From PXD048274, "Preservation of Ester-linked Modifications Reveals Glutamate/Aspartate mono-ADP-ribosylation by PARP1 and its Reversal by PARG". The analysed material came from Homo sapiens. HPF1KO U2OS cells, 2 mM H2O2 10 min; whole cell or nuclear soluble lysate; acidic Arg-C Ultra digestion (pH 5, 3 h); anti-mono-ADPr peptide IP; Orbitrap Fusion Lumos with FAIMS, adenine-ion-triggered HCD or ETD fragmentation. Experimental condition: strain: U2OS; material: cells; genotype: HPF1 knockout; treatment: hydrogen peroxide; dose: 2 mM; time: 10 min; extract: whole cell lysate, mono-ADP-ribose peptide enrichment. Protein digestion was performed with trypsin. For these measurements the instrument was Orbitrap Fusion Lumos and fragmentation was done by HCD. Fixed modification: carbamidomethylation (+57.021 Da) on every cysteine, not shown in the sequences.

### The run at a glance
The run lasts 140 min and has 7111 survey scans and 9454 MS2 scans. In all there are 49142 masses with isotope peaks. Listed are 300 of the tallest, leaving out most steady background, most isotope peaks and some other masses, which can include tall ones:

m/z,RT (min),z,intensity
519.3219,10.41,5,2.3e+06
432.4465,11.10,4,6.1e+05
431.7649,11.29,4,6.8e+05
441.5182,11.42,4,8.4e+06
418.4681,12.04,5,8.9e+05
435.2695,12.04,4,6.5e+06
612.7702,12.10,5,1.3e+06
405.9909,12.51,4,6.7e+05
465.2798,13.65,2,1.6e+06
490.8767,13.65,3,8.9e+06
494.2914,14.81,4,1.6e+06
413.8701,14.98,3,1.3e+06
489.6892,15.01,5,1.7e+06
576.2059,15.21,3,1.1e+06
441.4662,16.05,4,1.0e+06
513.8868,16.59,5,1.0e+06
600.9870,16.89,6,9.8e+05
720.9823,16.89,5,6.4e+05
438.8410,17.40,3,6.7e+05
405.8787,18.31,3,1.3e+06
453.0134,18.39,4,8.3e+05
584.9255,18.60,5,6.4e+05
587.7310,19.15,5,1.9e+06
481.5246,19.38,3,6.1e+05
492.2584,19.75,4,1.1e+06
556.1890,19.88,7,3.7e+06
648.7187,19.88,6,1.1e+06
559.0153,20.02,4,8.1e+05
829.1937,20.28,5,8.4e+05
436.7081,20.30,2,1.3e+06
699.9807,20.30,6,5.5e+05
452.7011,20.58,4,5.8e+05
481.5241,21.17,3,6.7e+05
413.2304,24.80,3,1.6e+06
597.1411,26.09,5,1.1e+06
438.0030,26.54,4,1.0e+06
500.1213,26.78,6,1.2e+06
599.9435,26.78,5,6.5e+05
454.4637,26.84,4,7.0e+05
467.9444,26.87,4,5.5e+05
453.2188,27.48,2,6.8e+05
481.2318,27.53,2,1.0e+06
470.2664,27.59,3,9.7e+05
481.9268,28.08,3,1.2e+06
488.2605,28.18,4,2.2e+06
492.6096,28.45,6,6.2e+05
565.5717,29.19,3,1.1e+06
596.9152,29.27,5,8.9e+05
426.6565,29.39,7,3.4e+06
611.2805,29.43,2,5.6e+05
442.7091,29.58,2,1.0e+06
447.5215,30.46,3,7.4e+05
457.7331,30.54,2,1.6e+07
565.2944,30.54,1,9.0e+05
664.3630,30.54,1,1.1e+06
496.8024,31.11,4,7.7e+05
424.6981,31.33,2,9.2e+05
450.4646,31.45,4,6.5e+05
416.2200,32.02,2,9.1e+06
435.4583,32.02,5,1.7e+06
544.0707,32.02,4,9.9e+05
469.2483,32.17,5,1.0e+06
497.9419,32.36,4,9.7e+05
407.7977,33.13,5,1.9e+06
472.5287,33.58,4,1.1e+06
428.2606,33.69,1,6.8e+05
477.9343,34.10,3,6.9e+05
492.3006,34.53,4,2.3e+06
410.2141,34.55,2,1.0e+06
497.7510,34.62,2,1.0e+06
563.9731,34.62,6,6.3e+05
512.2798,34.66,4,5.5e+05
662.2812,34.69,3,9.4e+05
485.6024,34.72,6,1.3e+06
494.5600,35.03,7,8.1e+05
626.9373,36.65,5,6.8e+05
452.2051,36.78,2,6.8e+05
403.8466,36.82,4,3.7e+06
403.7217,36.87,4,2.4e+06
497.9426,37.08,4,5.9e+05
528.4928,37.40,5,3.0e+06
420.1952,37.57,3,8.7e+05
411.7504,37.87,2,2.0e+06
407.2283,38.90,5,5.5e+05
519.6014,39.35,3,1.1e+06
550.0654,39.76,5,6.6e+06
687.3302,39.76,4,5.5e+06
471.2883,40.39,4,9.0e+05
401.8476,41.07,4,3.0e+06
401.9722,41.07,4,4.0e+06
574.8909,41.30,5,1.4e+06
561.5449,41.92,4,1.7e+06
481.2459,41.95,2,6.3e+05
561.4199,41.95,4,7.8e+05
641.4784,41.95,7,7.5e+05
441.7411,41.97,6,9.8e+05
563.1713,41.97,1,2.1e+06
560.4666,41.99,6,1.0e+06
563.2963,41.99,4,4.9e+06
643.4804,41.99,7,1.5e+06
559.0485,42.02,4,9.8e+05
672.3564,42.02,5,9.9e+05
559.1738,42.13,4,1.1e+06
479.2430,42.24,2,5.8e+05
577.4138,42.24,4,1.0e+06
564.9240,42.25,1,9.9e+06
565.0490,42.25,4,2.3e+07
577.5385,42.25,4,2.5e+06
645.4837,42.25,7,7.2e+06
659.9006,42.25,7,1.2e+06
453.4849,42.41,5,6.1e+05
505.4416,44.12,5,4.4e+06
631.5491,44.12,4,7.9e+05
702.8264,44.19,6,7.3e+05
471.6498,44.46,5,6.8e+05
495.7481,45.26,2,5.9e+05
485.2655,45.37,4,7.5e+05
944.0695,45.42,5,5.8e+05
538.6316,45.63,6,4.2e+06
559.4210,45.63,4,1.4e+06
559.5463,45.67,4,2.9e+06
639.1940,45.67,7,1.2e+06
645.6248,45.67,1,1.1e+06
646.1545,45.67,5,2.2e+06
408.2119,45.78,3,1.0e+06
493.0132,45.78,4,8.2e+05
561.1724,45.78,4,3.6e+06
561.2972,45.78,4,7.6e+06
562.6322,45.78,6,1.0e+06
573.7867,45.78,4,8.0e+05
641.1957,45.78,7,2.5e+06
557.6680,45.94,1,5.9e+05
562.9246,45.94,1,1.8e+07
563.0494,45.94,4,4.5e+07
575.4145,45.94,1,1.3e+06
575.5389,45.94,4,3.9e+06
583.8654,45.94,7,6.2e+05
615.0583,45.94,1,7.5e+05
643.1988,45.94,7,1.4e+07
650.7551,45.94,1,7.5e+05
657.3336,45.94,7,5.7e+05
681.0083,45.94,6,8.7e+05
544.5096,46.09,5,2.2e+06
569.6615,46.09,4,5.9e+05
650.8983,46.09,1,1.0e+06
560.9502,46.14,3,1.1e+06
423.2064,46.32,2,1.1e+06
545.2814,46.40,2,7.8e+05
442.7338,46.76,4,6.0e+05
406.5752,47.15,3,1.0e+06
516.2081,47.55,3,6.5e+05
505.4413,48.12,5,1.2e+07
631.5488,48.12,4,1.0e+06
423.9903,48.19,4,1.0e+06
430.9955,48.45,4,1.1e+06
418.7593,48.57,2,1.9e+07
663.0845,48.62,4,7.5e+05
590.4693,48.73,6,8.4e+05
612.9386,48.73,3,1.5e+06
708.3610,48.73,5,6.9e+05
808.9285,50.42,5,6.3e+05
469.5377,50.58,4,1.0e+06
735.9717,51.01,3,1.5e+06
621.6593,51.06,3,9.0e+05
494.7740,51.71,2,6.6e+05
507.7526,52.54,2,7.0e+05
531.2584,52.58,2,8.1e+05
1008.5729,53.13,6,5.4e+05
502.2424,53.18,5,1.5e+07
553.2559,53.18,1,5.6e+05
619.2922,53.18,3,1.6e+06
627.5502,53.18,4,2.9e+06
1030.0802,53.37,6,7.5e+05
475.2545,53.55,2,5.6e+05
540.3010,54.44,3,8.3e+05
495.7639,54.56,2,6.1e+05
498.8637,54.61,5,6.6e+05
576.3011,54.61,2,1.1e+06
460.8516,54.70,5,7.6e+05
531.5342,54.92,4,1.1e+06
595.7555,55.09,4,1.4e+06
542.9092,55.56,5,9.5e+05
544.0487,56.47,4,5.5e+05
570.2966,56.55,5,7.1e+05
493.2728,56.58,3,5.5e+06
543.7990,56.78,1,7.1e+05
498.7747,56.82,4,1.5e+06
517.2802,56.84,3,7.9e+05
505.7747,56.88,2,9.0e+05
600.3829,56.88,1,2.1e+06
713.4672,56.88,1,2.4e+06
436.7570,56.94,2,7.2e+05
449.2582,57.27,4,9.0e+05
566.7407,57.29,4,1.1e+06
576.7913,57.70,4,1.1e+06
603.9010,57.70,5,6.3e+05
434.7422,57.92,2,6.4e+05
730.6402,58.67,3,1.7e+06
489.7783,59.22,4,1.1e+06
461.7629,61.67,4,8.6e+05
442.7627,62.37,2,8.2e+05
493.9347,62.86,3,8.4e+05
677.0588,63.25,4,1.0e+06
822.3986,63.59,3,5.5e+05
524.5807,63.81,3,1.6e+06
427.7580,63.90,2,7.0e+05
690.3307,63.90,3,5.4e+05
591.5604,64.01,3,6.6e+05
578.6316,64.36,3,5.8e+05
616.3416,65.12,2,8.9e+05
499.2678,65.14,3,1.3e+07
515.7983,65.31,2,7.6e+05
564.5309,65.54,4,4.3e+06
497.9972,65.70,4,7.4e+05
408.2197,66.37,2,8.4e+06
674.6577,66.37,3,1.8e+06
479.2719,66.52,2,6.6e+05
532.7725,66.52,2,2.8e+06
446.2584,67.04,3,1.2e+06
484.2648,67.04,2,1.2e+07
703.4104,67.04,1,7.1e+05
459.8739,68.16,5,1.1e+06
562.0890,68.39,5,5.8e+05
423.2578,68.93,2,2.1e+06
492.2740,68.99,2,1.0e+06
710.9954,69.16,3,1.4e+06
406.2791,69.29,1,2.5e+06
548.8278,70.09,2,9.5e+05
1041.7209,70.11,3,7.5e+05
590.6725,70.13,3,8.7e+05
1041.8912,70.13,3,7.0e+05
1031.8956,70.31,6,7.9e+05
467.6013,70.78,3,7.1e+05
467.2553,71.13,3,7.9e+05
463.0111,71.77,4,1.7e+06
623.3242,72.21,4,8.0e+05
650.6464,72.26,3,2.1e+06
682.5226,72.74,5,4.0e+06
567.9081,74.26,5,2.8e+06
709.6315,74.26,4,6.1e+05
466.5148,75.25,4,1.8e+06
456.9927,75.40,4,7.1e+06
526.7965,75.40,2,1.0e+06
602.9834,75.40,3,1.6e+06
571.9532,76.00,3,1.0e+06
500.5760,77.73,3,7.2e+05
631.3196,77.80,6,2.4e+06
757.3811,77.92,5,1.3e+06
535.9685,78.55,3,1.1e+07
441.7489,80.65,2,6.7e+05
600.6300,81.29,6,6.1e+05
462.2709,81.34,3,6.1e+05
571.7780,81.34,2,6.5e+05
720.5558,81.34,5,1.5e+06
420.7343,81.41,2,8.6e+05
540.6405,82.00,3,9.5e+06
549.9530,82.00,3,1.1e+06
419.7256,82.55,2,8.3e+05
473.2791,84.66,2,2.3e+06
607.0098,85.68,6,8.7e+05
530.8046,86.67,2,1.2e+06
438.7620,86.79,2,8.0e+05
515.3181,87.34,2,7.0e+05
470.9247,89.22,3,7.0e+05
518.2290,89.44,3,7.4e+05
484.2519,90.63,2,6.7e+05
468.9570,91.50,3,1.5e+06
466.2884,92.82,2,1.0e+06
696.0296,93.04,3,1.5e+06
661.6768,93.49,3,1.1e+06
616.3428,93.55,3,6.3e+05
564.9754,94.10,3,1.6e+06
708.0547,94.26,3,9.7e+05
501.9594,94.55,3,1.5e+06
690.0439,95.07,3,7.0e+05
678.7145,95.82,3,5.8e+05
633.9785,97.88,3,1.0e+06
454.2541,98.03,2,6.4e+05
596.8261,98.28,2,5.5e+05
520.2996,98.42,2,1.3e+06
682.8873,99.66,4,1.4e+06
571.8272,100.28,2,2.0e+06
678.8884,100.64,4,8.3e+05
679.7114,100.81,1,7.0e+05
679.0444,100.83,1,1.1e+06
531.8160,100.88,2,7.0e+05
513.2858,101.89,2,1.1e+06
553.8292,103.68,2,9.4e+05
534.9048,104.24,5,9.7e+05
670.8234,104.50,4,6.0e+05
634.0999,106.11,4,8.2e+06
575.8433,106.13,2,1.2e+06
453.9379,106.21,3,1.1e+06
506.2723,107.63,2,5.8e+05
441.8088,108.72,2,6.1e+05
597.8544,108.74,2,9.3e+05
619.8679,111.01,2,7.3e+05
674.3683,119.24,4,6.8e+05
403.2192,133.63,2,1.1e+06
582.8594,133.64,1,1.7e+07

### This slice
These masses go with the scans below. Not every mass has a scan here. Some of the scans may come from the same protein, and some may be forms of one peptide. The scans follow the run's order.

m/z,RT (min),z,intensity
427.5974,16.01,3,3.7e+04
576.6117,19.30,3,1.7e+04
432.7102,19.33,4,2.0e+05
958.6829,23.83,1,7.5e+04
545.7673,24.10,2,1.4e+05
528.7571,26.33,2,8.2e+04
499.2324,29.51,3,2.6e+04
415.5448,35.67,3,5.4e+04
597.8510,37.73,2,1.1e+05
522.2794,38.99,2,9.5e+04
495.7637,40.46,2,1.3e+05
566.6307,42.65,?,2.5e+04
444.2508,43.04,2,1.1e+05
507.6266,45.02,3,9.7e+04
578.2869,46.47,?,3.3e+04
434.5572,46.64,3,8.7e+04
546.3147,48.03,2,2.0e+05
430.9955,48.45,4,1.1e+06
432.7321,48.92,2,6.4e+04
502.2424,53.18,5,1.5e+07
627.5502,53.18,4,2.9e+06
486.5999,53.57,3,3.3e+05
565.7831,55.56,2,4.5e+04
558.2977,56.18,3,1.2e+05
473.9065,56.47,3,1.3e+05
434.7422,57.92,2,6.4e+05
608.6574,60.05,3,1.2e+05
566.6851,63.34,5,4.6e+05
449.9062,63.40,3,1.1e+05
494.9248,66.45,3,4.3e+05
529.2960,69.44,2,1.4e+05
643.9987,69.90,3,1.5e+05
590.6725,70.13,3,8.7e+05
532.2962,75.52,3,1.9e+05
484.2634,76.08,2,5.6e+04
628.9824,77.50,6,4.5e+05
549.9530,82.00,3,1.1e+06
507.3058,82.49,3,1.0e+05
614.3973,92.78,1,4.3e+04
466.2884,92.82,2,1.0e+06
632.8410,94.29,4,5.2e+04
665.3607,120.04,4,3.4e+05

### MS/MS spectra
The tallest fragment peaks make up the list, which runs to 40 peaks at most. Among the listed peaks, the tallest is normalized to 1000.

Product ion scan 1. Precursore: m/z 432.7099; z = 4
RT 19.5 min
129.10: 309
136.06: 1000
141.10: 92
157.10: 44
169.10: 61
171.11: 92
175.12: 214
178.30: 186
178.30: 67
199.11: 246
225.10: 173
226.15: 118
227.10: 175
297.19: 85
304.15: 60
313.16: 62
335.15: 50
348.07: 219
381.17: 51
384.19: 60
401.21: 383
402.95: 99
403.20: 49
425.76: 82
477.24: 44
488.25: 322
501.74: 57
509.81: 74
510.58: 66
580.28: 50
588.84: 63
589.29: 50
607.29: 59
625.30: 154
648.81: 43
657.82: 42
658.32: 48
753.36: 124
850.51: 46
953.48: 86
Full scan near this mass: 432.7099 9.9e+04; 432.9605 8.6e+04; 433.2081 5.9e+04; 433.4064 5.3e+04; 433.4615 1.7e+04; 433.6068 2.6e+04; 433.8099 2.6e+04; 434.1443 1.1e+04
Fragment matches: {"a2": 171.11, "y1": 175.12, "b2": 199.11, "int(HS)": 225.10, "int(PE)": 227.10, "y5-H2O++": 304.15, "y5++": 313.16, "y3-NH3": 384.19, "y3": 401.21, "y8++": 477.24, "y4": 488.25, "y13+++": 510.58, "y10-H2O++": 580.28, "y10++": 589.29, "y5-H2O": 607.29, "y5": 625.30, "y11-H2O++": 648.81, "y11++": 657.82, "y11++ isotope": 658.32, "y6": 753.36, "y8": 953.48}
Potential peptides:
  TPSQHSHSIQHSPER	0.99
From: Bcl-2-associated transcription factor 1 (BCLAF1, Q9NYF8)

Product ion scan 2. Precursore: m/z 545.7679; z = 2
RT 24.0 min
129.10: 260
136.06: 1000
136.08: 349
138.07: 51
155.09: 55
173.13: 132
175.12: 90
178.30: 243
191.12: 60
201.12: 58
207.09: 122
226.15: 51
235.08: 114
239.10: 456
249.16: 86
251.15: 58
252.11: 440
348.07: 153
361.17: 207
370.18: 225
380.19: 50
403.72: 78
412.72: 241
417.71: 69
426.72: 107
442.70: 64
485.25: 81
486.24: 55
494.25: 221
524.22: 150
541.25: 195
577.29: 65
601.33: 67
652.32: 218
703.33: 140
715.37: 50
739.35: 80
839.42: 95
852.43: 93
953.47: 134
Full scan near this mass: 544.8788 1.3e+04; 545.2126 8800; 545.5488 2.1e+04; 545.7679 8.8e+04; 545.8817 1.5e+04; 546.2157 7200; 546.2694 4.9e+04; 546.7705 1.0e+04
Fragment matches: {"imm. Y": 136.08, "int(SI-CO)": 173.13, "int(SI)": 201.12, "b2-NH3": 235.08, "y2": 239.10, "b2": 252.11, "b8-H2O++": 361.17, "b8++": 370.18, "b9-H2O++": 417.71, "b9++": 426.72, "b6": 524.22, "b7": 652.32, "b8": 739.35, "y9": 839.42, "b9": 852.43, "y10": 953.47}
Potential peptides:
  HNGTGGKSIYG	0.99
From: Peptidyl-prolyl cis-trans isomerase A (PPIA, P62937) (or a close relative)

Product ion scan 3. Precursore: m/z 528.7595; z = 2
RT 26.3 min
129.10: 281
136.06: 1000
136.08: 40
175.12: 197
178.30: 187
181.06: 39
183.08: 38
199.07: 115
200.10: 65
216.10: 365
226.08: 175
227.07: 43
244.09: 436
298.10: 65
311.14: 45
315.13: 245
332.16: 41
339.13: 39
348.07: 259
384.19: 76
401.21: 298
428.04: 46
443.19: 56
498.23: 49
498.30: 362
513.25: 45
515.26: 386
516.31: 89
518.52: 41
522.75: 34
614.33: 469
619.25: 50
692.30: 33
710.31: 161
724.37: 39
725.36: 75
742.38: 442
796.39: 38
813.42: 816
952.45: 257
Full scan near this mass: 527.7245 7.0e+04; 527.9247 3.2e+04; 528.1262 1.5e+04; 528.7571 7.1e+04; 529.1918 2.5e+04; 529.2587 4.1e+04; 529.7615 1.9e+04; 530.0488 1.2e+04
Fragment matches: none
Potential peptides: unidentified

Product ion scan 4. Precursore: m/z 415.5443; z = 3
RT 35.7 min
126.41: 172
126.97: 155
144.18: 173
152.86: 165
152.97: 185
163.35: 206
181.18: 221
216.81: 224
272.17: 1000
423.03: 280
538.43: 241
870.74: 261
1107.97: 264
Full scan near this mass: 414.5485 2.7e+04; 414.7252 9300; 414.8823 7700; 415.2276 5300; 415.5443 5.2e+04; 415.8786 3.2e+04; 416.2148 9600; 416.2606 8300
Fragment matches: {"y2": 272.17}
Potential peptides:
  NGVQSESLGTPR	0.60
From: Cysteine-rich secretory protein LCCL domain-containing 2 (CRISPLD2, Q9H0B8), if the peptide is right

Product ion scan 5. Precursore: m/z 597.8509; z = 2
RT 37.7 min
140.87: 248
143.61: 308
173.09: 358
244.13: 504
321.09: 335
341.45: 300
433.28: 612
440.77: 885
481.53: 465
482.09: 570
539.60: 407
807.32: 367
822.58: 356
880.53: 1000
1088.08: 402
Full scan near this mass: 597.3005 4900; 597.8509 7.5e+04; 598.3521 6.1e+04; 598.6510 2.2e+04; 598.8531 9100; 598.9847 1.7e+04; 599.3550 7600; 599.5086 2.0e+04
Fragment matches: {"b2": 173.09, "b3": 244.13, "y9++": 440.77, "y9": 880.53}
Potential peptides:
  TAAAPKAGPGVVR	0.90
From: Microtubule-associated protein RP/EB family member 1 (MAPRE1, Q15691)

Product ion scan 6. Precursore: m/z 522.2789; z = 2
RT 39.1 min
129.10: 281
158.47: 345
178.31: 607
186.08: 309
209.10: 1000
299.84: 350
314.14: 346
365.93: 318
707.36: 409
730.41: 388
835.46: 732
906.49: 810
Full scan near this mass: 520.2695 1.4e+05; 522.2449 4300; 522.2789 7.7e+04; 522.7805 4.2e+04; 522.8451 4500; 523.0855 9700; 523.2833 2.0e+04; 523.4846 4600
Fragment matches: {"b2": 209.10, "y5": 707.36, "y6": 835.46, "y7": 906.49}
Potential peptides:
  HAKWFQAR	0.90
From: Interleukin enhancer-binding factor 3 (ILF3, Q12906) (or a close relative)

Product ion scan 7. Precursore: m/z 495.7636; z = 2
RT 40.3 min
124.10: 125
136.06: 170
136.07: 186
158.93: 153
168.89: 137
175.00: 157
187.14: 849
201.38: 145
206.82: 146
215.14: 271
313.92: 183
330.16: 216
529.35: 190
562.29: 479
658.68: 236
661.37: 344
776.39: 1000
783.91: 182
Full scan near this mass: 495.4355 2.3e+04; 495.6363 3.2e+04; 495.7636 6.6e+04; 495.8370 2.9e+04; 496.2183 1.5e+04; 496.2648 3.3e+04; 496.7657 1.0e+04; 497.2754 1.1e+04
Fragment matches: {"a2": 187.14, "b2": 215.14, "b3": 330.16, "y6": 661.37, "y7": 776.39}
Potential peptides:
  ITDPSSSRK	0.85
From: Lymphocyte antigen 6H (LY6H, O94772)

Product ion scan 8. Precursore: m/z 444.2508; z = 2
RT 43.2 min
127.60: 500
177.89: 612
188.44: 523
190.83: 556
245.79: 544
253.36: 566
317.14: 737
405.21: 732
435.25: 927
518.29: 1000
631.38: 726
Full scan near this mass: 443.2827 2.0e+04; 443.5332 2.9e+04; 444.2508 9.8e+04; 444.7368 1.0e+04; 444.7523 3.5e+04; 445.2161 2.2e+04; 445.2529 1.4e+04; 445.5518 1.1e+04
Fragment matches: {"y3": 405.21, "parent-H2O++": 435.25, "y4": 518.29, "y5": 631.38}
Potential peptides:
  QQILETR	0.98
From: Ras-like protein family member 10B (RASL10B, Q96S79)

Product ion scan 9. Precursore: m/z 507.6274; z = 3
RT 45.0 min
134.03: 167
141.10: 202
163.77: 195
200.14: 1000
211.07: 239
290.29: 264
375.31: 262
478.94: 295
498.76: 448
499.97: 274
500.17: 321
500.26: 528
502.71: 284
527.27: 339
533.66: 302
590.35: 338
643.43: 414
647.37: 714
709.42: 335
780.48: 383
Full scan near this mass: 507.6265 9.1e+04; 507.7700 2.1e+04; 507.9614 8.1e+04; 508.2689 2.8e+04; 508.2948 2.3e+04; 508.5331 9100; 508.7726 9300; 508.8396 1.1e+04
Fragment matches: {"a2": 200.14, "y10++": 590.35, "y5": 643.43, "y11++": 647.37, "y6": 780.48}
Potential peptides:
  NINGITQHKQIVR	0.90
From: Serrate RNA effector molecule homolog (SRRT, Q9BXP5)

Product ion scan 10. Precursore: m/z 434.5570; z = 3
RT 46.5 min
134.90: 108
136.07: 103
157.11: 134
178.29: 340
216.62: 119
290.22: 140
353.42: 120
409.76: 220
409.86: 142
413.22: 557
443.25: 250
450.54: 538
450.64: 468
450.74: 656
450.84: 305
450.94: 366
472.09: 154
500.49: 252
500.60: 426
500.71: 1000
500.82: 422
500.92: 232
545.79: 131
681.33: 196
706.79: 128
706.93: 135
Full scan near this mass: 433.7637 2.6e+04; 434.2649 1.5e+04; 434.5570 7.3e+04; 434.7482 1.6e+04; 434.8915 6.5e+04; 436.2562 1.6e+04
Fragment matches: none
Potential peptides: none found

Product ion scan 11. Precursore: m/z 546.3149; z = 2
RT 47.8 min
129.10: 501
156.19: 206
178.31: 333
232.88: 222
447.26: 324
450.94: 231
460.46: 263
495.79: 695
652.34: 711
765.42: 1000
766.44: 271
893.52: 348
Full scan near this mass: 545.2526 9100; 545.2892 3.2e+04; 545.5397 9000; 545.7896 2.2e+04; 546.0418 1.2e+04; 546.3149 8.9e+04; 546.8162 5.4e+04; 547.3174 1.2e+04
Fragment matches: {"y7++": 447.26, "y8++": 495.79, "y5": 652.34, "y6": 765.42, "y7": 893.52}
Potential peptides:
  TPKIQVYSR	0.99
From: Beta-2-microglobulin (B2M, P61769)

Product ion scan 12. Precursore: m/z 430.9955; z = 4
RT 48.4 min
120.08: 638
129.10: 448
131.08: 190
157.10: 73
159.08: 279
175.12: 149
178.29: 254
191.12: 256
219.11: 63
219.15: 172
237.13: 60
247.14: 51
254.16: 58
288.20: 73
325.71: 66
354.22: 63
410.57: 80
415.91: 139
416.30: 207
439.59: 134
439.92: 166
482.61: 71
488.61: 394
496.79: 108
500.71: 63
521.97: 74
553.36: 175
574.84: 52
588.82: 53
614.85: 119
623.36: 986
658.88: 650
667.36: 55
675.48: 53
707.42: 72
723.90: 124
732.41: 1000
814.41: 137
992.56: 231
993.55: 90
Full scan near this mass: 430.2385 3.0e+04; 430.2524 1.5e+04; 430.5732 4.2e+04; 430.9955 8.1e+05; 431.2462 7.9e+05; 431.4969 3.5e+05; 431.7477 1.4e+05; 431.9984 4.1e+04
Fragment matches: {"imm. F": 120.08, "int(GV-CO)": 129.10, "a2": 131.08, "int(GV)": 157.10, "b2": 159.08, "y1": 175.12, "int(FA-CO)": 191.12, "int(FA)": 219.11, "int(VF-CO)": 219.15, "int(VF)": 247.14, "int(PR)": 254.16, "y2": 288.20, "y5++": 325.71, "y6++": 354.22, "y11+++": 415.91, "y3": 416.30, "y12+++": 439.59, "y12+++ isotope": 439.92, "y13+++": 488.61, "y9++": 496.79, "y4": 553.36, "y10++": 574.84, "y11-NH3++": 614.85, "y11++": 623.36, "y12++": 658.88, "y6": 707.42, "y13-NH3++": 723.90, "y13++": 732.41, "y9": 992.56}
Potential peptides:
  TGVFAPRPSTGPHKLR	0.99
From: Small ribosomal subunit protein eS4, X isoform (RPS4X, P62701) (or a close relative)

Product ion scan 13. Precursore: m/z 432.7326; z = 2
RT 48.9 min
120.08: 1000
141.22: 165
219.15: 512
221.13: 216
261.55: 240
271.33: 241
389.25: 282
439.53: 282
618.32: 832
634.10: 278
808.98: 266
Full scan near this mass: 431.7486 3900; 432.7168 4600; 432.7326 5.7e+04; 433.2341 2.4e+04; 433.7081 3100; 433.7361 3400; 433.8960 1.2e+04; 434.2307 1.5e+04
Fragment matches: {"imm. F": 120.08, "a2": 219.15, "y3": 389.25, "y5": 618.32}
Potential peptides:
  FVNDTLR	0.60
From: Spliceosome-associated protein CWC15 homolog (CWC15, Q9P013), if the peptide is right

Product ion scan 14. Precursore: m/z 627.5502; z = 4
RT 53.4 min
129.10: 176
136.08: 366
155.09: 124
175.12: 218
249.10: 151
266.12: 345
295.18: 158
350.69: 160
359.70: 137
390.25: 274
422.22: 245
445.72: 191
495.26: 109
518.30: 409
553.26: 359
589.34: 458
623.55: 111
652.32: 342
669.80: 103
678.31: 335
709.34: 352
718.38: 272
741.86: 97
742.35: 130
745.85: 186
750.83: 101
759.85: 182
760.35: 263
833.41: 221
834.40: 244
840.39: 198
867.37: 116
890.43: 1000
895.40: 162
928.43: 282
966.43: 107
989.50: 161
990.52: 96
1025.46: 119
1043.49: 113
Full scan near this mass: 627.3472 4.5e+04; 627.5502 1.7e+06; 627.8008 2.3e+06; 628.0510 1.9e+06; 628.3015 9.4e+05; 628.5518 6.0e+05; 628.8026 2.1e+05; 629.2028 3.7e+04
Fragment matches: {"imm. Y": 136.08, "y1": 175.12, "b2-NH3": 249.10, "b2": 266.12, "y5++": 295.18, "y6-H2O++": 350.69, "y6++": 359.70, "y3": 390.25, "b4": 422.22, "y8++": 445.72, "y9++": 495.26, "y4": 518.30, "b5": 553.26, "y5": 589.34, "b6": 652.32, "b13-NH3++": 669.80, "b13++": 678.31, "b7": 709.34, "y6": 718.38, "y13++": 741.86, "b14-H2O++": 750.83, "b14++": 759.85, "b14++ isotope": 760.35, "y7": 833.41, "y15++": 834.40, "b8": 840.39, "y8": 890.43, "b17++": 895.40, "y17++": 928.43, "y9": 989.50, "b10": 1025.46, "y19++": 1043.49}
Potential peptides:
  HQGVMVGMGQKDSYVGDEAQSKR	0.99
From: Actin, cytoplasmic 2 (ACTG1, P63261) (or a close relative)

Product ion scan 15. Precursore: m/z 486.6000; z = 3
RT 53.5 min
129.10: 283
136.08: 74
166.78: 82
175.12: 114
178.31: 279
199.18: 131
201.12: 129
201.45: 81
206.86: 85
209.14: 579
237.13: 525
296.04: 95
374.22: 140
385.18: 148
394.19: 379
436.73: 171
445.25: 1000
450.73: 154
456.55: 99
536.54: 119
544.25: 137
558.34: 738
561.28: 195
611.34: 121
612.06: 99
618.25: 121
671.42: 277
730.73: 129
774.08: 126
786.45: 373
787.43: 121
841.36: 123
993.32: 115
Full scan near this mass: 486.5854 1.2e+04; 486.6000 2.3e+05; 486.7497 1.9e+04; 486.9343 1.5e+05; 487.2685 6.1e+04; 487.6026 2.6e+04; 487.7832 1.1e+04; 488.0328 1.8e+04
Fragment matches: {"imm. Y": 136.08, "y1": 175.12, "a2": 209.14, "b2": 237.13, "y3": 374.22, "b7-H2O++": 385.18, "b7++": 394.19, "y4": 445.25, "b5": 544.25, "y5": 558.34, "y11++": 611.34, "y6": 671.42, "y7": 786.45}
Potential peptides:
  HVYSGKDLIAQAR	0.99
From: Nucleolar RNA helicase 2 (DDX21, Q9NR30)

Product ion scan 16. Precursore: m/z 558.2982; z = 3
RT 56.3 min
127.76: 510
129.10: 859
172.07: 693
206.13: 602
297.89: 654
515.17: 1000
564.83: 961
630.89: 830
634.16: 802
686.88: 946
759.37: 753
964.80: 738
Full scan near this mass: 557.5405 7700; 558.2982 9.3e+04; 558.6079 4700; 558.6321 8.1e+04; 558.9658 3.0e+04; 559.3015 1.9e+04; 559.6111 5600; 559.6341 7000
Fragment matches: {"b2": 172.07, "y10++": 564.83, "y12++": 686.88, "y7": 759.37}
Potential peptides:
  NGEMIKKIQNDAGVR	0.90
From: Far upstream element-binding protein 1 (FUBP1, Q96AE4) (or a close relative)

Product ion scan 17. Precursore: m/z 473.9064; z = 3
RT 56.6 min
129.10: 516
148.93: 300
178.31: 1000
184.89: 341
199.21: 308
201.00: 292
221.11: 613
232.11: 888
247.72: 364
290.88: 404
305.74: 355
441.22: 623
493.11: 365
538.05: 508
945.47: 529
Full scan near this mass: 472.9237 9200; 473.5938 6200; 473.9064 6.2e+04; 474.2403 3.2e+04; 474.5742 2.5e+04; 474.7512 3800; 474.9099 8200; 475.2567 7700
Fragment matches: {"y3++": 221.11, "a2": 232.11, "y3": 441.22, "y7": 945.47}
Potential peptides:
  CVSKYLDIHER	0.60
From: Mitochondrial import inner membrane translocase subunit Tim10 (TIMM10, P62072), if the peptide is right

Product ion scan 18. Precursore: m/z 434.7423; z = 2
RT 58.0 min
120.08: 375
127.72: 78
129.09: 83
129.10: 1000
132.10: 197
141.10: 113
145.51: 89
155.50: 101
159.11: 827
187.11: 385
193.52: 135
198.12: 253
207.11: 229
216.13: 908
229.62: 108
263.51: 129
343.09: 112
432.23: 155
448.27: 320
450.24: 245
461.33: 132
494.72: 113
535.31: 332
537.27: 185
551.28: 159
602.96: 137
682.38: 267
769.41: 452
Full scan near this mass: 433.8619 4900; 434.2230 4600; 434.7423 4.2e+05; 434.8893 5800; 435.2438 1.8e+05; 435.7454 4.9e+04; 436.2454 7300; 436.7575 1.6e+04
Fragment matches: {"imm. F": 120.08, "y1": 132.10, "a2": 159.11, "b2": 187.11, "int(SK-H2O)": 198.12, "int(SK)": 216.13, "y4": 448.27, "int(SFSK)": 450.24, "y5": 535.31, "y6": 682.38, "y7": 769.41}
Potential peptides:
  VSFSKSTI	0.99
From: Polypyrimidine tract-binding protein 1 (PTBP1, P26599) (or a close relative)

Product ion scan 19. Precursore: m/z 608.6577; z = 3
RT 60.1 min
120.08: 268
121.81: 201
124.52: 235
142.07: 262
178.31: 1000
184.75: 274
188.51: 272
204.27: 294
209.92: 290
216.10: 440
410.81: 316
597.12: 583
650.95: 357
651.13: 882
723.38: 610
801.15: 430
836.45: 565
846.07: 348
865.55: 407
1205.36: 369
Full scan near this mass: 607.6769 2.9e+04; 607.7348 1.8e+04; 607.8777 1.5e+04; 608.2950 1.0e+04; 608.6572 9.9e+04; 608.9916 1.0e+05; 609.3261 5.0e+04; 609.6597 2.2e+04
Fragment matches: {"imm. F": 120.08, "b2": 216.10, "y6": 723.38, "y7": 836.45}
Potential peptides:
  SQNTKISTQLDFASKR	0.60
From: Nucleoprotein TPR (TPR, P12270), if the peptide is right

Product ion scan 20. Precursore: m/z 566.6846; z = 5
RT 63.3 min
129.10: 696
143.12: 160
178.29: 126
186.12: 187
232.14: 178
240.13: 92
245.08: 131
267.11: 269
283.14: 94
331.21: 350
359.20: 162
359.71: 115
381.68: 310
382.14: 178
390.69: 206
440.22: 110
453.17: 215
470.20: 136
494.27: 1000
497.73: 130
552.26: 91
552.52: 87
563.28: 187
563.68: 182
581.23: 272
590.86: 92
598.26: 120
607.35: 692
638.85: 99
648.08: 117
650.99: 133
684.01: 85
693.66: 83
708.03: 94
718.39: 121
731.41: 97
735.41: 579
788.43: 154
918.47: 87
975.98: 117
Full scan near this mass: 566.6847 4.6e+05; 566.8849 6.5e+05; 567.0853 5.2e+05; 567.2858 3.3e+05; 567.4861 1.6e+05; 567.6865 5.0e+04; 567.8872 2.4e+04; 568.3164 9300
Fragment matches: none
Potential peptides: not identified

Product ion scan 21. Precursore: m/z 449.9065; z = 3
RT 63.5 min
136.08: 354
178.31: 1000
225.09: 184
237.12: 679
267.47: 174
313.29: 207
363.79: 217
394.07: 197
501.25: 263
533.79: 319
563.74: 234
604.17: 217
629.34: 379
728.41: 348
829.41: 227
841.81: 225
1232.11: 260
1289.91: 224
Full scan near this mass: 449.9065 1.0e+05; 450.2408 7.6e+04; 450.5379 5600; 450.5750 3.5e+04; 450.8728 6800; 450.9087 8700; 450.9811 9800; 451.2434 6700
Fragment matches: {"imm. Y": 136.08, "a2": 237.12, "y3": 501.25, "y8-NH3++": 533.79, "y4": 629.34, "y5": 728.41}
Potential peptides:
  TYQNLVKYYR	0.90
From: PH-interacting protein (PHIP, Q8WWQ0)

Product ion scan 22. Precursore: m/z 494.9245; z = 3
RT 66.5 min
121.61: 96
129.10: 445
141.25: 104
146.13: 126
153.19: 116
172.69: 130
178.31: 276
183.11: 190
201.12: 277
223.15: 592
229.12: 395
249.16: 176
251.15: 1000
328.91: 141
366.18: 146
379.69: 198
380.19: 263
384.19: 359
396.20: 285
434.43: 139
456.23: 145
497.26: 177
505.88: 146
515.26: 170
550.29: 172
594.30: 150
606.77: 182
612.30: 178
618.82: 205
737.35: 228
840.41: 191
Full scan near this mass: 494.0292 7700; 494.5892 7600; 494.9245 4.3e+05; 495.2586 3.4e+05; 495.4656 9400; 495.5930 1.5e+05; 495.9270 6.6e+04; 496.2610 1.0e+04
Fragment matches: {"a2": 223.15, "y2-H2O": 229.12, "b2": 251.15, "y3-H2O": 366.18, "b6++": 379.69, "int(IHE)": 380.19, "y3": 384.19, "b3-H2O": 396.20, "b4": 515.26, "b9++": 550.29, "y5": 612.30, "b10++": 618.82, "y7": 840.41}
Potential peptides:
  HLYTKDIDIHEV	0.99
From: Heterogeneous nuclear ribonucleoprotein U (HNRNPU, Q00839)

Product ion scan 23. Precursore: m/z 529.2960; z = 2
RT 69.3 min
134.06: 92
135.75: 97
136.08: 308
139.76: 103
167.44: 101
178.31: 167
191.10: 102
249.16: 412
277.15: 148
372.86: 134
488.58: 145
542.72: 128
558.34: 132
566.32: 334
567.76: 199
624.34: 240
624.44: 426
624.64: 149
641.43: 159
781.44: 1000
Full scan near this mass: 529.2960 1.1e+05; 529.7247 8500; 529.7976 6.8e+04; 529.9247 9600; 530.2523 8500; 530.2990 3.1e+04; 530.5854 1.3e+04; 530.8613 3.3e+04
Fragment matches: {"imm. Y": 136.08, "a2": 249.16, "b2": 277.15, "y4": 566.32, "y6": 781.44}
Potential peptides:
  YISKMFLR	0.85
From: Small nuclear ribonucleoprotein Sm D2 (SNRPD2, P62316)

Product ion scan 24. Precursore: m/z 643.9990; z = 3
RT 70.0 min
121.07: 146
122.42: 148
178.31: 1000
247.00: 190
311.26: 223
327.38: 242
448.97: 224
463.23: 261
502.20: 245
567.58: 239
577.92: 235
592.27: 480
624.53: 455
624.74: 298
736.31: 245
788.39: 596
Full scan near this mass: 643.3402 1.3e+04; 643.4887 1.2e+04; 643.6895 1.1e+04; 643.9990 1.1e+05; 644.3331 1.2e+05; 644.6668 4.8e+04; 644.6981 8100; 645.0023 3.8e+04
Fragment matches: {"y5": 463.23, "y6": 592.27, "y8": 788.39}
Potential peptides:
  QMSGAQIKIANPVEGSSGR	0.60
From: Poly(rC)-binding protein 1 (PCBP1, Q15365), if the peptide is right

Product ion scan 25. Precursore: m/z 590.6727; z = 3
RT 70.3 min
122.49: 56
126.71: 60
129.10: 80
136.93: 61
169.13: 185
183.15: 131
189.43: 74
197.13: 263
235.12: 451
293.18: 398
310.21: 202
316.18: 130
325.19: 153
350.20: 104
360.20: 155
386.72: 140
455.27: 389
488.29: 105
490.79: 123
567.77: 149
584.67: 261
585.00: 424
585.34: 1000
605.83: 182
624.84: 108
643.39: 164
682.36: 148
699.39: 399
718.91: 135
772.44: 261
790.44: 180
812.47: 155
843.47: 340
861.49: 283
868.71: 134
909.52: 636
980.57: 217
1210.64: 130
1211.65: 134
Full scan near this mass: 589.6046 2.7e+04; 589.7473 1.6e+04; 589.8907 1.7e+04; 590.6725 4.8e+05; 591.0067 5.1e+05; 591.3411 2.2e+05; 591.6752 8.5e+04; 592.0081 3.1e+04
Fragment matches: {"int(PV-CO)": 169.13, "int(PV)": 197.13, "b2": 235.12, "y5++": 293.18, "int(PVL)": 310.21, "b3-H2O": 316.18, "int(PLN)": 325.19, "y6++": 350.20, "y3": 360.20, "b7-H2O++": 386.72, "y8++": 455.27, "y4": 488.29, "y9++": 490.79, "parent-H2O+++": 584.67, "parent-NH3+++": 585.00, "y5": 585.34, "y11++": 605.83, "b6-H2O": 643.39, "y6-NH3": 682.36, "y6": 699.39, "y13++": 718.91, "b7-H2O": 772.44, "b7": 790.44, "y7": 812.47, "b8-H2O": 843.47, "b8": 861.49, "y8": 909.52, "y9": 980.57, "y11": 1210.64, "y11 isotope": 1211.65}
Potential peptides:
  HPVLLTEAPLNPKANR	0.99
From: Actin, cytoplasmic 2 (ACTG1, P63261) (or a close relative)

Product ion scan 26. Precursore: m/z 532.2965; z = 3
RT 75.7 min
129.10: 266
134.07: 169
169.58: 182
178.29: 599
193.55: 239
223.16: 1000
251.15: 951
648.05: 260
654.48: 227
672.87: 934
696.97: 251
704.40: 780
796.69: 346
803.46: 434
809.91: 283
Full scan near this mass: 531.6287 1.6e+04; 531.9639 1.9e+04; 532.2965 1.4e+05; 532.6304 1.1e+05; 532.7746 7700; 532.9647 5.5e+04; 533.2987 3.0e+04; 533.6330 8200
Fragment matches: {"a2": 223.16, "b2": 251.15, "y12++": 672.87, "y6": 704.40, "y7": 803.46}
Potential peptides:
  HLPGVCKVSTDLLR	0.60
From: Serine/threonine-protein phosphatase PGAM5, mitochondrial (PGAM5, Q96HS1), if the peptide is right

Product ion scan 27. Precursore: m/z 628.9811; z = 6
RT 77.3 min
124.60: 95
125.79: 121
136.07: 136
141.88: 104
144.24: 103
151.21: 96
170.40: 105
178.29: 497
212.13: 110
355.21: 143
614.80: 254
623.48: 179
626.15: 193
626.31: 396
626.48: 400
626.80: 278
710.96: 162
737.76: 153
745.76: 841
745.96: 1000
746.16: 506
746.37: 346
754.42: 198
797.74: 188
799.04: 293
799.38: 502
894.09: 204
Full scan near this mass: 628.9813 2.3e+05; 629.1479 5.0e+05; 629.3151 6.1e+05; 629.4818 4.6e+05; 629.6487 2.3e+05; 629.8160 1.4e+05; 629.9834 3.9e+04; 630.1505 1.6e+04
Fragment matches: none
Potential peptides: none found

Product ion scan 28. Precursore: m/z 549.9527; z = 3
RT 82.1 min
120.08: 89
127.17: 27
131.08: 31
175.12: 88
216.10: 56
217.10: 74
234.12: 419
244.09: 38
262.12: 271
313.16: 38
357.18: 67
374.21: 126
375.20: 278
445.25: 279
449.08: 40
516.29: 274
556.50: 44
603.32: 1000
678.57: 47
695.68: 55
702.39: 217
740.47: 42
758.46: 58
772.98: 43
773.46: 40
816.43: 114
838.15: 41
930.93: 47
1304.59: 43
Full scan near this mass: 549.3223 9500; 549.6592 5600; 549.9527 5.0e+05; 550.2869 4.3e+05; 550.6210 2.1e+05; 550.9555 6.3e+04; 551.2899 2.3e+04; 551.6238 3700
Fragment matches: {"imm. F": 120.08, "y1": 175.12, "int(TN)": 216.10, "a2": 234.12, "int(DQ)": 244.09, "b2": 262.12, "y3": 374.21, "b3": 375.20, "y4": 445.25, "y5": 516.29, "b5": 603.32, "y7": 702.39, "y8": 816.43}
Potential peptides:
  NFILDQTNVSAAAQR	0.99
From: Heterogeneous nuclear ribonucleoprotein U (HNRNPU, Q00839)

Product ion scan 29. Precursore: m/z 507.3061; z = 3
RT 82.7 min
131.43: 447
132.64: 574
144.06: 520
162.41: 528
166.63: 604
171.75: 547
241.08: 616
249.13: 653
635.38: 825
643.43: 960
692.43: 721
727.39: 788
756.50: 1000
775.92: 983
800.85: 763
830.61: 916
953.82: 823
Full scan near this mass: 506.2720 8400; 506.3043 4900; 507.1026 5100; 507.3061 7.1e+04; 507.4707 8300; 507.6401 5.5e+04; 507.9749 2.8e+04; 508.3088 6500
Fragment matches: {"y11++": 635.38, "y5": 643.43, "y6": 756.50}
Potential peptides:
  HLANVTQLVKQLR	0.90
From: Zinc finger protein RFP (TRIM27, P14373)

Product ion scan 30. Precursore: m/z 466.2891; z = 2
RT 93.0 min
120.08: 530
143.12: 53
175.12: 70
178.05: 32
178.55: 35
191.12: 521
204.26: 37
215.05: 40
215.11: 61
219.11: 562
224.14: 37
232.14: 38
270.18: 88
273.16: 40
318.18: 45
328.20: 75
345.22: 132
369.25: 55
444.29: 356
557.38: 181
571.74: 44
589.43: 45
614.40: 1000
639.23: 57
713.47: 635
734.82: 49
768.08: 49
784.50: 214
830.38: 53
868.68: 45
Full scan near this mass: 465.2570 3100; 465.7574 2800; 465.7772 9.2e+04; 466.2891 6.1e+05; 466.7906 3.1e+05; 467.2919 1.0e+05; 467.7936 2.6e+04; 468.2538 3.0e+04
Fragment matches: {"imm. F": 120.08, "y1": 175.12, "a2": 191.12, "y2-NH3": 215.11, "b2": 219.11, "y2": 232.14, "int(VGI)": 270.18, "b3": 318.18, "y3-NH3": 328.20, "y3": 345.22, "int(VGIV)": 369.25, "y4": 444.29, "y5": 557.38, "y6": 614.40, "y7": 713.47, "y8": 784.50}
Potential peptides:
  FAVGIVIGR	0.99
From: Far upstream element-binding protein 1 (FUBP1, Q96AE4) (or a close relative)

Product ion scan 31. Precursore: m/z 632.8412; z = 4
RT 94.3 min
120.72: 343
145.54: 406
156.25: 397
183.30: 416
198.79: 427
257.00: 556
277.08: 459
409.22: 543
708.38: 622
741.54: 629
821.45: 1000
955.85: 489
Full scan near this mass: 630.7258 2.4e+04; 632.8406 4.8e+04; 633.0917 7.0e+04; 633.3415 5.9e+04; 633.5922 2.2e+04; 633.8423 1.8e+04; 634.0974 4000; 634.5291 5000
Fragment matches: {"y3": 409.22, "y6": 708.38, "y7": 821.45}
Potential peptides:
  HPLLHIQKTPADCPVIAIDSFR	0.60
From: Endoplasmic reticulum resident protein 44 (ERP44, Q9BS26), if the peptide is right

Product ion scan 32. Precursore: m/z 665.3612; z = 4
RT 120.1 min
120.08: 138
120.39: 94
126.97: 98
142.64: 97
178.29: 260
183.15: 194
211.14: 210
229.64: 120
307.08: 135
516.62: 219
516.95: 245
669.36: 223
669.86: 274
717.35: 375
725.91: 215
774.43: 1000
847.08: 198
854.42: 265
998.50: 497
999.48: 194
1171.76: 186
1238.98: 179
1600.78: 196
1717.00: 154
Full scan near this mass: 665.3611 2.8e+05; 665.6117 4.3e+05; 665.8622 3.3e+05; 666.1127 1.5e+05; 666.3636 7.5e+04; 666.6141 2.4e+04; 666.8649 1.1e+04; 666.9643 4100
Fragment matches: {"imm. F": 120.08, "int(IP-CO)": 183.15, "int(IP)": 211.14, "y13+++": 516.62, "y13+++ isotope": 516.95, "y11++": 669.36, "y11++ isotope": 669.86, "y6": 717.35, "y12++": 725.91, "y13++": 774.43, "b10": 998.50}
Potential peptides:
  TGTGKTFSFAIPLIEKLHGELQDR	0.90
From: Nucleolar RNA helicase 2 (DDX21, Q9NR30)

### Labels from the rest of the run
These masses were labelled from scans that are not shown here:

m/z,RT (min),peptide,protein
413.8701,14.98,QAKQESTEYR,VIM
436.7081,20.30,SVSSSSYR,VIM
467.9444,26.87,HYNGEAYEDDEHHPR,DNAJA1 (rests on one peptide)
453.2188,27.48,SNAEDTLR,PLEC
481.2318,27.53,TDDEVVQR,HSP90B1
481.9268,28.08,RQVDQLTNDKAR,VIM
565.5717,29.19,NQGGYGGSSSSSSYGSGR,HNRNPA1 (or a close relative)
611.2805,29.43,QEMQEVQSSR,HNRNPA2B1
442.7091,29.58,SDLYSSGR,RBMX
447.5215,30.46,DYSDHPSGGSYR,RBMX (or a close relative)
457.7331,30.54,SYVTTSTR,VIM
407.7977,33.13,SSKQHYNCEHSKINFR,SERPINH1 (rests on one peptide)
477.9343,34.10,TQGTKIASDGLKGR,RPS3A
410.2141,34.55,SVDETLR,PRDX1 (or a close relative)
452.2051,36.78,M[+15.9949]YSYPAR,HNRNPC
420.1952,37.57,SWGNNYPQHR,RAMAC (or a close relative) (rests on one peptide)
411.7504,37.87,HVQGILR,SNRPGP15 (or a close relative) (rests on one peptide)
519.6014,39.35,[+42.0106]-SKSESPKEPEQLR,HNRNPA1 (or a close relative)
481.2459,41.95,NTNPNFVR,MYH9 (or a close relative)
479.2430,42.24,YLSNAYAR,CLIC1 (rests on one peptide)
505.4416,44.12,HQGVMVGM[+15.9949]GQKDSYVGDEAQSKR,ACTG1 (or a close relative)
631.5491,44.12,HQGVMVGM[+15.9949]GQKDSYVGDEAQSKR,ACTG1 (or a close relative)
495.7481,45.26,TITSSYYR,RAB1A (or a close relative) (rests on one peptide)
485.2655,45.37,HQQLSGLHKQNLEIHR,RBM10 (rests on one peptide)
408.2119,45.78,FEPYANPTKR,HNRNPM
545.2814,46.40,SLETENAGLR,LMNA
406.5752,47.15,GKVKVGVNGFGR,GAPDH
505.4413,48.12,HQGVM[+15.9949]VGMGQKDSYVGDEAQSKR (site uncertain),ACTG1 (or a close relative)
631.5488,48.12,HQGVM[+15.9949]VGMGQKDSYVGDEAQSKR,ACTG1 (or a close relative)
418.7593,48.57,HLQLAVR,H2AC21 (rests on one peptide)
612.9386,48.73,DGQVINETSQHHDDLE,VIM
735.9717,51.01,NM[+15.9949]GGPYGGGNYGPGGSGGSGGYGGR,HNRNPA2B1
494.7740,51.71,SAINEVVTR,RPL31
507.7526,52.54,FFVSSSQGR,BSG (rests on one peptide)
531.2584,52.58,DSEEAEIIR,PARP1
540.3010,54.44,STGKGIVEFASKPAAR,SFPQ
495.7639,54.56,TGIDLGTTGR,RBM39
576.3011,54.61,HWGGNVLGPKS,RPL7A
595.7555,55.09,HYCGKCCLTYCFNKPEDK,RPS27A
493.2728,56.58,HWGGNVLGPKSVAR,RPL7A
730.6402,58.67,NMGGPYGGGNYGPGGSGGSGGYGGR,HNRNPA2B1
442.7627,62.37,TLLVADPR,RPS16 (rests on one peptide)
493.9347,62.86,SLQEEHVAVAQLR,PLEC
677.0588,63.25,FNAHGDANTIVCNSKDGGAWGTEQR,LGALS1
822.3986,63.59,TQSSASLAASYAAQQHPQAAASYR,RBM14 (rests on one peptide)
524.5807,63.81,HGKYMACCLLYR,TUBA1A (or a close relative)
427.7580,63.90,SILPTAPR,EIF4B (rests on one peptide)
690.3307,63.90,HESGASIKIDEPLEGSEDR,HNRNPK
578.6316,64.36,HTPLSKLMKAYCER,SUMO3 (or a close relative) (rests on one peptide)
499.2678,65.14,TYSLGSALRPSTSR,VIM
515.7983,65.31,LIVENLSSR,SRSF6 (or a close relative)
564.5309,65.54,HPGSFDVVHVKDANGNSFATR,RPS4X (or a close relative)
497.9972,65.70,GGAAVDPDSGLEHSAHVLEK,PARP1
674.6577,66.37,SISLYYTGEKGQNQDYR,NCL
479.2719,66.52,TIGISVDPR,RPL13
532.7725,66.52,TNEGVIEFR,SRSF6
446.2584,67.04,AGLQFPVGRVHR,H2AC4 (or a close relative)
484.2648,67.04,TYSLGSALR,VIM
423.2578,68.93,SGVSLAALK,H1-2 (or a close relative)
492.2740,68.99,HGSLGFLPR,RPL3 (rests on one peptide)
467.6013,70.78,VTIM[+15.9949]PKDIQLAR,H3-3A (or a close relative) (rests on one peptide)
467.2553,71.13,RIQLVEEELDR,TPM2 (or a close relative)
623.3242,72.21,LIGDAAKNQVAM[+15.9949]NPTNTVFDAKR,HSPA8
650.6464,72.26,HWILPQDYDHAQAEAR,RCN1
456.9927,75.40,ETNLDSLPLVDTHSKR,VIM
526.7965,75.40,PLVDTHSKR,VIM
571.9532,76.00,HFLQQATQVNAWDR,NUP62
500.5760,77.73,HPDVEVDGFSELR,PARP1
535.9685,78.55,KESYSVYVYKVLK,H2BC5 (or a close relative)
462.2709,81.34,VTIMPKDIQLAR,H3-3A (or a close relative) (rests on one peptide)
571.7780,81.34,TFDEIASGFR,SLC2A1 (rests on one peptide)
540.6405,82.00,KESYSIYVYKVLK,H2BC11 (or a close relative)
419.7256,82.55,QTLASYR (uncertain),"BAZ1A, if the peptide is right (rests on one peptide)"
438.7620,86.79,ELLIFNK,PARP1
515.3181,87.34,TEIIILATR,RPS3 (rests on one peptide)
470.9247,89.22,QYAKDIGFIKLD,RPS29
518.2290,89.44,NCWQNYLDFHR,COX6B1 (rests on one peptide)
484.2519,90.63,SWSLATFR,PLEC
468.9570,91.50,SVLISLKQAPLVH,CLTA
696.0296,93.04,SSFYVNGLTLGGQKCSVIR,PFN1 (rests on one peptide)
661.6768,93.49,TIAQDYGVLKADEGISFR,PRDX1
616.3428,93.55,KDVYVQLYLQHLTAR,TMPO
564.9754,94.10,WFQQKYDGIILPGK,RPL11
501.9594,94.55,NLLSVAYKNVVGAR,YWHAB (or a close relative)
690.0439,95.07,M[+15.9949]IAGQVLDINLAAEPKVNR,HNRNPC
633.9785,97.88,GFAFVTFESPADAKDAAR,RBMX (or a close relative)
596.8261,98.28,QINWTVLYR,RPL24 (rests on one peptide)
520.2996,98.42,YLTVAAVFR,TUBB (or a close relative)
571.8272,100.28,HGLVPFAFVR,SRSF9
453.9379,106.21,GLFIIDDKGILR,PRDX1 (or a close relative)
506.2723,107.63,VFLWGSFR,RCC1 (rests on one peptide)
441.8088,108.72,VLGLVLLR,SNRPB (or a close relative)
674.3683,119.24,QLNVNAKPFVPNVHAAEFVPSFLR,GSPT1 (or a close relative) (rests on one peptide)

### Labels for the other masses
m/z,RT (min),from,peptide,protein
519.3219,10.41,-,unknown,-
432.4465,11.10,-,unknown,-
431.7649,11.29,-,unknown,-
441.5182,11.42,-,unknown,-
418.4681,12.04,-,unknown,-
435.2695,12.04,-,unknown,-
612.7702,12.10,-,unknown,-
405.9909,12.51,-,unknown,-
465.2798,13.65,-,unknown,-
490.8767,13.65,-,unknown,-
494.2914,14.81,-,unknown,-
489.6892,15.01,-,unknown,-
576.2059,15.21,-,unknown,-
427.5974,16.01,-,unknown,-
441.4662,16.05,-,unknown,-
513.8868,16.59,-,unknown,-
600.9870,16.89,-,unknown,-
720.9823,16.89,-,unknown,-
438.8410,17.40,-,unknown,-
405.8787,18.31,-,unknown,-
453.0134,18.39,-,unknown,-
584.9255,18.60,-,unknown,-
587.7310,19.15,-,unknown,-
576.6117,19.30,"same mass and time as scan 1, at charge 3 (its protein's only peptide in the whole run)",TPSQHSHSIQHSPER,BCLAF1 (rests on one peptide)
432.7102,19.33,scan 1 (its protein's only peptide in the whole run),TPSQHSHSIQHSPER,BCLAF1 (rests on one peptide)
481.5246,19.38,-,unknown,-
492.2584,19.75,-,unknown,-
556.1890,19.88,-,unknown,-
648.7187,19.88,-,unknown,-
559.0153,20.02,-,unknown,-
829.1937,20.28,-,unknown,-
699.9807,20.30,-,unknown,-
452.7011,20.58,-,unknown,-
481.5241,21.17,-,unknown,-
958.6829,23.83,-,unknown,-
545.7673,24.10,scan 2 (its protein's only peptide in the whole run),HNGTGGKSIYG,PPIA (or a close relative) (rests on one peptide)
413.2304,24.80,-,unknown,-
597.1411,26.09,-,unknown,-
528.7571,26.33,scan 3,unknown,-
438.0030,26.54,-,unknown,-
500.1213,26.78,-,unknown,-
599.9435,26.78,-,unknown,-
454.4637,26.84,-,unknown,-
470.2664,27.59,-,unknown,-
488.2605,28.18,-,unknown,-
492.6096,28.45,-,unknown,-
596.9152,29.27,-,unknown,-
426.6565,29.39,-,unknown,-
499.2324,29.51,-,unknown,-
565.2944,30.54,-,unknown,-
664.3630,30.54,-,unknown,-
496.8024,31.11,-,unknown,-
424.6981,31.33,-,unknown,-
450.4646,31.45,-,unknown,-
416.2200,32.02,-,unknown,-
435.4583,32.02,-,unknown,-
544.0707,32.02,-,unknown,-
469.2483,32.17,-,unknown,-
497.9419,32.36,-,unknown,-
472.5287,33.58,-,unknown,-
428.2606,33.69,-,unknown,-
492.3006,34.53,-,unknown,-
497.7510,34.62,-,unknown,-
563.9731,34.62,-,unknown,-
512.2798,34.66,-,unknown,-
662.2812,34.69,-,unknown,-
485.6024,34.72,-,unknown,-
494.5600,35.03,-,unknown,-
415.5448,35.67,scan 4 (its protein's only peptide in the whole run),NGVQSESLGTPR (uncertain),"CRISPLD2, if the peptide is right (rests on one peptide)"
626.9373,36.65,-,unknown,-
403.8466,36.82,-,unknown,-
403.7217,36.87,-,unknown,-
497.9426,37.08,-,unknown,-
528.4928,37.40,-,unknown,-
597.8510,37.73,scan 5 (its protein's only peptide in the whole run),TAAAPKAGPGVVR,MAPRE1 (rests on one peptide)
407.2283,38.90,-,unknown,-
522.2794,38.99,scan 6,HAKWFQAR,ILF3 (or a close relative)
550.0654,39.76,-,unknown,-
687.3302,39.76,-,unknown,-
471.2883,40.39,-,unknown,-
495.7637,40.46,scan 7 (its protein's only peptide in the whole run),ITDPSSSRK,LY6H (rests on one peptide)
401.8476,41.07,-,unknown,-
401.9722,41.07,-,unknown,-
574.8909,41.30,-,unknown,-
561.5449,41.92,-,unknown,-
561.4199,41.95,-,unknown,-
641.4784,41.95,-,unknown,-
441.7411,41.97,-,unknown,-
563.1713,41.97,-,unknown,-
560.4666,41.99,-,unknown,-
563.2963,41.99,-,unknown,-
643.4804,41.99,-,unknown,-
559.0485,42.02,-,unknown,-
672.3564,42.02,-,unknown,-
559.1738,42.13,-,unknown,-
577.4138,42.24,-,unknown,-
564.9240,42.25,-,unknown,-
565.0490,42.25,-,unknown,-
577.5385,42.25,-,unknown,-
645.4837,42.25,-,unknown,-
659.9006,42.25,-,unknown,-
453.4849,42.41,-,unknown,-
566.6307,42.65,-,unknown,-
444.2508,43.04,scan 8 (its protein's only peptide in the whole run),QQILETR,RASL10B (rests on one peptide)
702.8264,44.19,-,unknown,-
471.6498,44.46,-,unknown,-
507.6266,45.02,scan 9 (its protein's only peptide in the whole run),NINGITQHKQIVR,SRRT (rests on one peptide)
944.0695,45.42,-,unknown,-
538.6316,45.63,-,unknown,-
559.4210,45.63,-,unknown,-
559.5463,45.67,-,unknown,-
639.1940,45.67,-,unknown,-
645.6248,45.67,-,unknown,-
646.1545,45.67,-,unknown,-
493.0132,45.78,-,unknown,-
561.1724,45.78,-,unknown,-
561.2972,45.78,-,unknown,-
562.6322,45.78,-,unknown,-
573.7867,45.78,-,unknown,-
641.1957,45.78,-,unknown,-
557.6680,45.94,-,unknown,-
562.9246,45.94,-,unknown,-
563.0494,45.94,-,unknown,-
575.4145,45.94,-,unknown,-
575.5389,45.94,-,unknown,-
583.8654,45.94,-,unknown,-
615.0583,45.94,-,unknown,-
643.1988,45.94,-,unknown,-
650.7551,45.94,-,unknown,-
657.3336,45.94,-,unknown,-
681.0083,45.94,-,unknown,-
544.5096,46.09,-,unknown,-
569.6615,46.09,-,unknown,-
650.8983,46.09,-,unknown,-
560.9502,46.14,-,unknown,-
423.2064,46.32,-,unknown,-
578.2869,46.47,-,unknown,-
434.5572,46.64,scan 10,unknown,-
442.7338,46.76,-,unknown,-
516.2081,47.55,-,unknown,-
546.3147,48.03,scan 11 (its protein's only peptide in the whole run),TPKIQVYSR,B2M (rests on one peptide)
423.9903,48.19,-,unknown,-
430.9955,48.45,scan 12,TGVFAPRPSTGPHKLR,RPS4X (or a close relative)
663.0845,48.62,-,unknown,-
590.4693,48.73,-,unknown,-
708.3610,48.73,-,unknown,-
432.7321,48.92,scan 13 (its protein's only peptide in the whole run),FVNDTLR (uncertain),"CWC15, if the peptide is right (rests on one peptide)"
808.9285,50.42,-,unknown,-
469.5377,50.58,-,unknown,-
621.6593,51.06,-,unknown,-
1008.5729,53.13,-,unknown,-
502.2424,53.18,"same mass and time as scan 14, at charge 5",HQGVMVGMGQKDSYVGDEAQSKR,ACTG1 (or a close relative)
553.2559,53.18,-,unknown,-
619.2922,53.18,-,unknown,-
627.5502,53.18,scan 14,HQGVMVGMGQKDSYVGDEAQSKR,ACTG1 (or a close relative)
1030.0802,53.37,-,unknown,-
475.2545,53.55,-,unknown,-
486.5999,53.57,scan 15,HVYSGKDLIAQAR,DDX21
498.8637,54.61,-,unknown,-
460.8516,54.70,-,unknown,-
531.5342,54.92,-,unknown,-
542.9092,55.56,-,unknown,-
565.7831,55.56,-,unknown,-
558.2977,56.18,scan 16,NGEMIKKIQNDAGVR,FUBP1 (or a close relative)
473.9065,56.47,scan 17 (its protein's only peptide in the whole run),CVSKYLDIHER (uncertain),"TIMM10, if the peptide is right (rests on one peptide)"
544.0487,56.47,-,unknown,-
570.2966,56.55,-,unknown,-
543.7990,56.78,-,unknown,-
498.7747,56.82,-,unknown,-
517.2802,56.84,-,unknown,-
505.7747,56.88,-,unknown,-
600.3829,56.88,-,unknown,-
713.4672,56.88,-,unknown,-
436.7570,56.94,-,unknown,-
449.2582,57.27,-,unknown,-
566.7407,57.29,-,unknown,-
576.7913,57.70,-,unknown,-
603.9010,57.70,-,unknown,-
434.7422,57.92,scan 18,VSFSKSTI,PTBP1 (or a close relative)
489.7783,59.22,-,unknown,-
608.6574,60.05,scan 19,SQNTKISTQLDFASKR (uncertain),"TPR, if the peptide is right"
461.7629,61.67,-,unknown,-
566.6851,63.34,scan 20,unknown,-
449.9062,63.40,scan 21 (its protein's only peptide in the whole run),TYQNLVKYYR,PHIP (rests on one peptide)
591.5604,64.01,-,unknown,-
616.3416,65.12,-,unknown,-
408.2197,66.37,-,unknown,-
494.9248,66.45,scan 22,HLYTKDIDIHEV,HNRNPU
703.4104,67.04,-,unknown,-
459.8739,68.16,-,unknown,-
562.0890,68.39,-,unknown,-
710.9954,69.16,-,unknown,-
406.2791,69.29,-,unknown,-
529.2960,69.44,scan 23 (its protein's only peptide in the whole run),YISKMFLR,SNRPD2 (rests on one peptide)
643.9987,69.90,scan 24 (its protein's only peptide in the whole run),QMSGAQIKIANPVEGSSGR (uncertain),"PCBP1, if the peptide is right (rests on one peptide)"
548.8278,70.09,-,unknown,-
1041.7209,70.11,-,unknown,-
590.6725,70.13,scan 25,HPVLLTEAPLNPKANR,ACTG1 (or a close relative)
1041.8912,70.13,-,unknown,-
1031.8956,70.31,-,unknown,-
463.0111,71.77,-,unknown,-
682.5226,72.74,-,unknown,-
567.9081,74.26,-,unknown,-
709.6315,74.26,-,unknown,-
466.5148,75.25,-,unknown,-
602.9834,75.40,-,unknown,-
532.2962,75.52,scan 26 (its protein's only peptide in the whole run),HLPGVCKVSTDLLR (uncertain),"PGAM5, if the peptide is right (rests on one peptide)"
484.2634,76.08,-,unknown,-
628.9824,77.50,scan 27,unknown,-
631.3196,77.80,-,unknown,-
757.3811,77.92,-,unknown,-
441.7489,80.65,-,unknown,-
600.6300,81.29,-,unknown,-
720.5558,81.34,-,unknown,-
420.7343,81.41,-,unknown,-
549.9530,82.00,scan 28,NFILDQTNVSAAAQR,HNRNPU
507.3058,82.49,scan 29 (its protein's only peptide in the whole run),HLANVTQLVKQLR,TRIM27 (rests on one peptide)
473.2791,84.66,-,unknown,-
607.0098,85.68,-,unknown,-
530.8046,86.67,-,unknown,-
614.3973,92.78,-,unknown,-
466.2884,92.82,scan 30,FAVGIVIGR,FUBP1 (or a close relative)
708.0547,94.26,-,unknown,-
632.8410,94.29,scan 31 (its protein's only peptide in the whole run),HPLLHIQKTPADCPVIAIDSFR (uncertain),"ERP44, if the peptide is right (rests on one peptide)"
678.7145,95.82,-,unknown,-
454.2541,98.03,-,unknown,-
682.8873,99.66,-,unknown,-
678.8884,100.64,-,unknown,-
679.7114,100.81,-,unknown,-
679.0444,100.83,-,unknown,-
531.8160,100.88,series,"likely a PEG-type polymer or detergent, one of a series with steps of C2H4O",-
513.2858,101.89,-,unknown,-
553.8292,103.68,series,"likely a PEG-type polymer or detergent, one of a series with steps of C2H4O",-
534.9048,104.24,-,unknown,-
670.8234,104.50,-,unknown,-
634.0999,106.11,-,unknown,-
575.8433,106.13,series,"likely a PEG-type polymer or detergent, one of a series with steps of C2H4O",-
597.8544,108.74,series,"likely a PEG-type polymer or detergent, one of a series with steps of C2H4O",-
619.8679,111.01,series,"likely a PEG-type polymer or detergent, one of a series with steps of C2H4O",-
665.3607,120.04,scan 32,TGTGKTFSFAIPLIEKLHGELQDR,DDX21
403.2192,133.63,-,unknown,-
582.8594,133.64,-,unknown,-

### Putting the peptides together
- Scans 14 and 25: 2 peptides of Actin, cytoplasmic 2 (ACTG1, P63261). These scans cover residues 40-62 and 101-116 of its 375 residues. Each could also come from a close relative.
- Scans 15 and 32: 2 peptides of Nucleolar RNA helicase 2 (DDX21, Q9NR30). These scans cover residues 219-255 of its 783 residues.
- Scans 16 and 30: 2 peptides of Far upstream element-binding protein 1 (FUBP1, Q96AE4). These scans cover residues 285-308 of its 644 residues. Each could also come from a close relative.
- Scans 22 and 28: 2 peptides of Heterogeneous nuclear ribonucleoprotein U (HNRNPU, Q00839). These scans cover residues 348-359 and 576-590 of its 825 residues.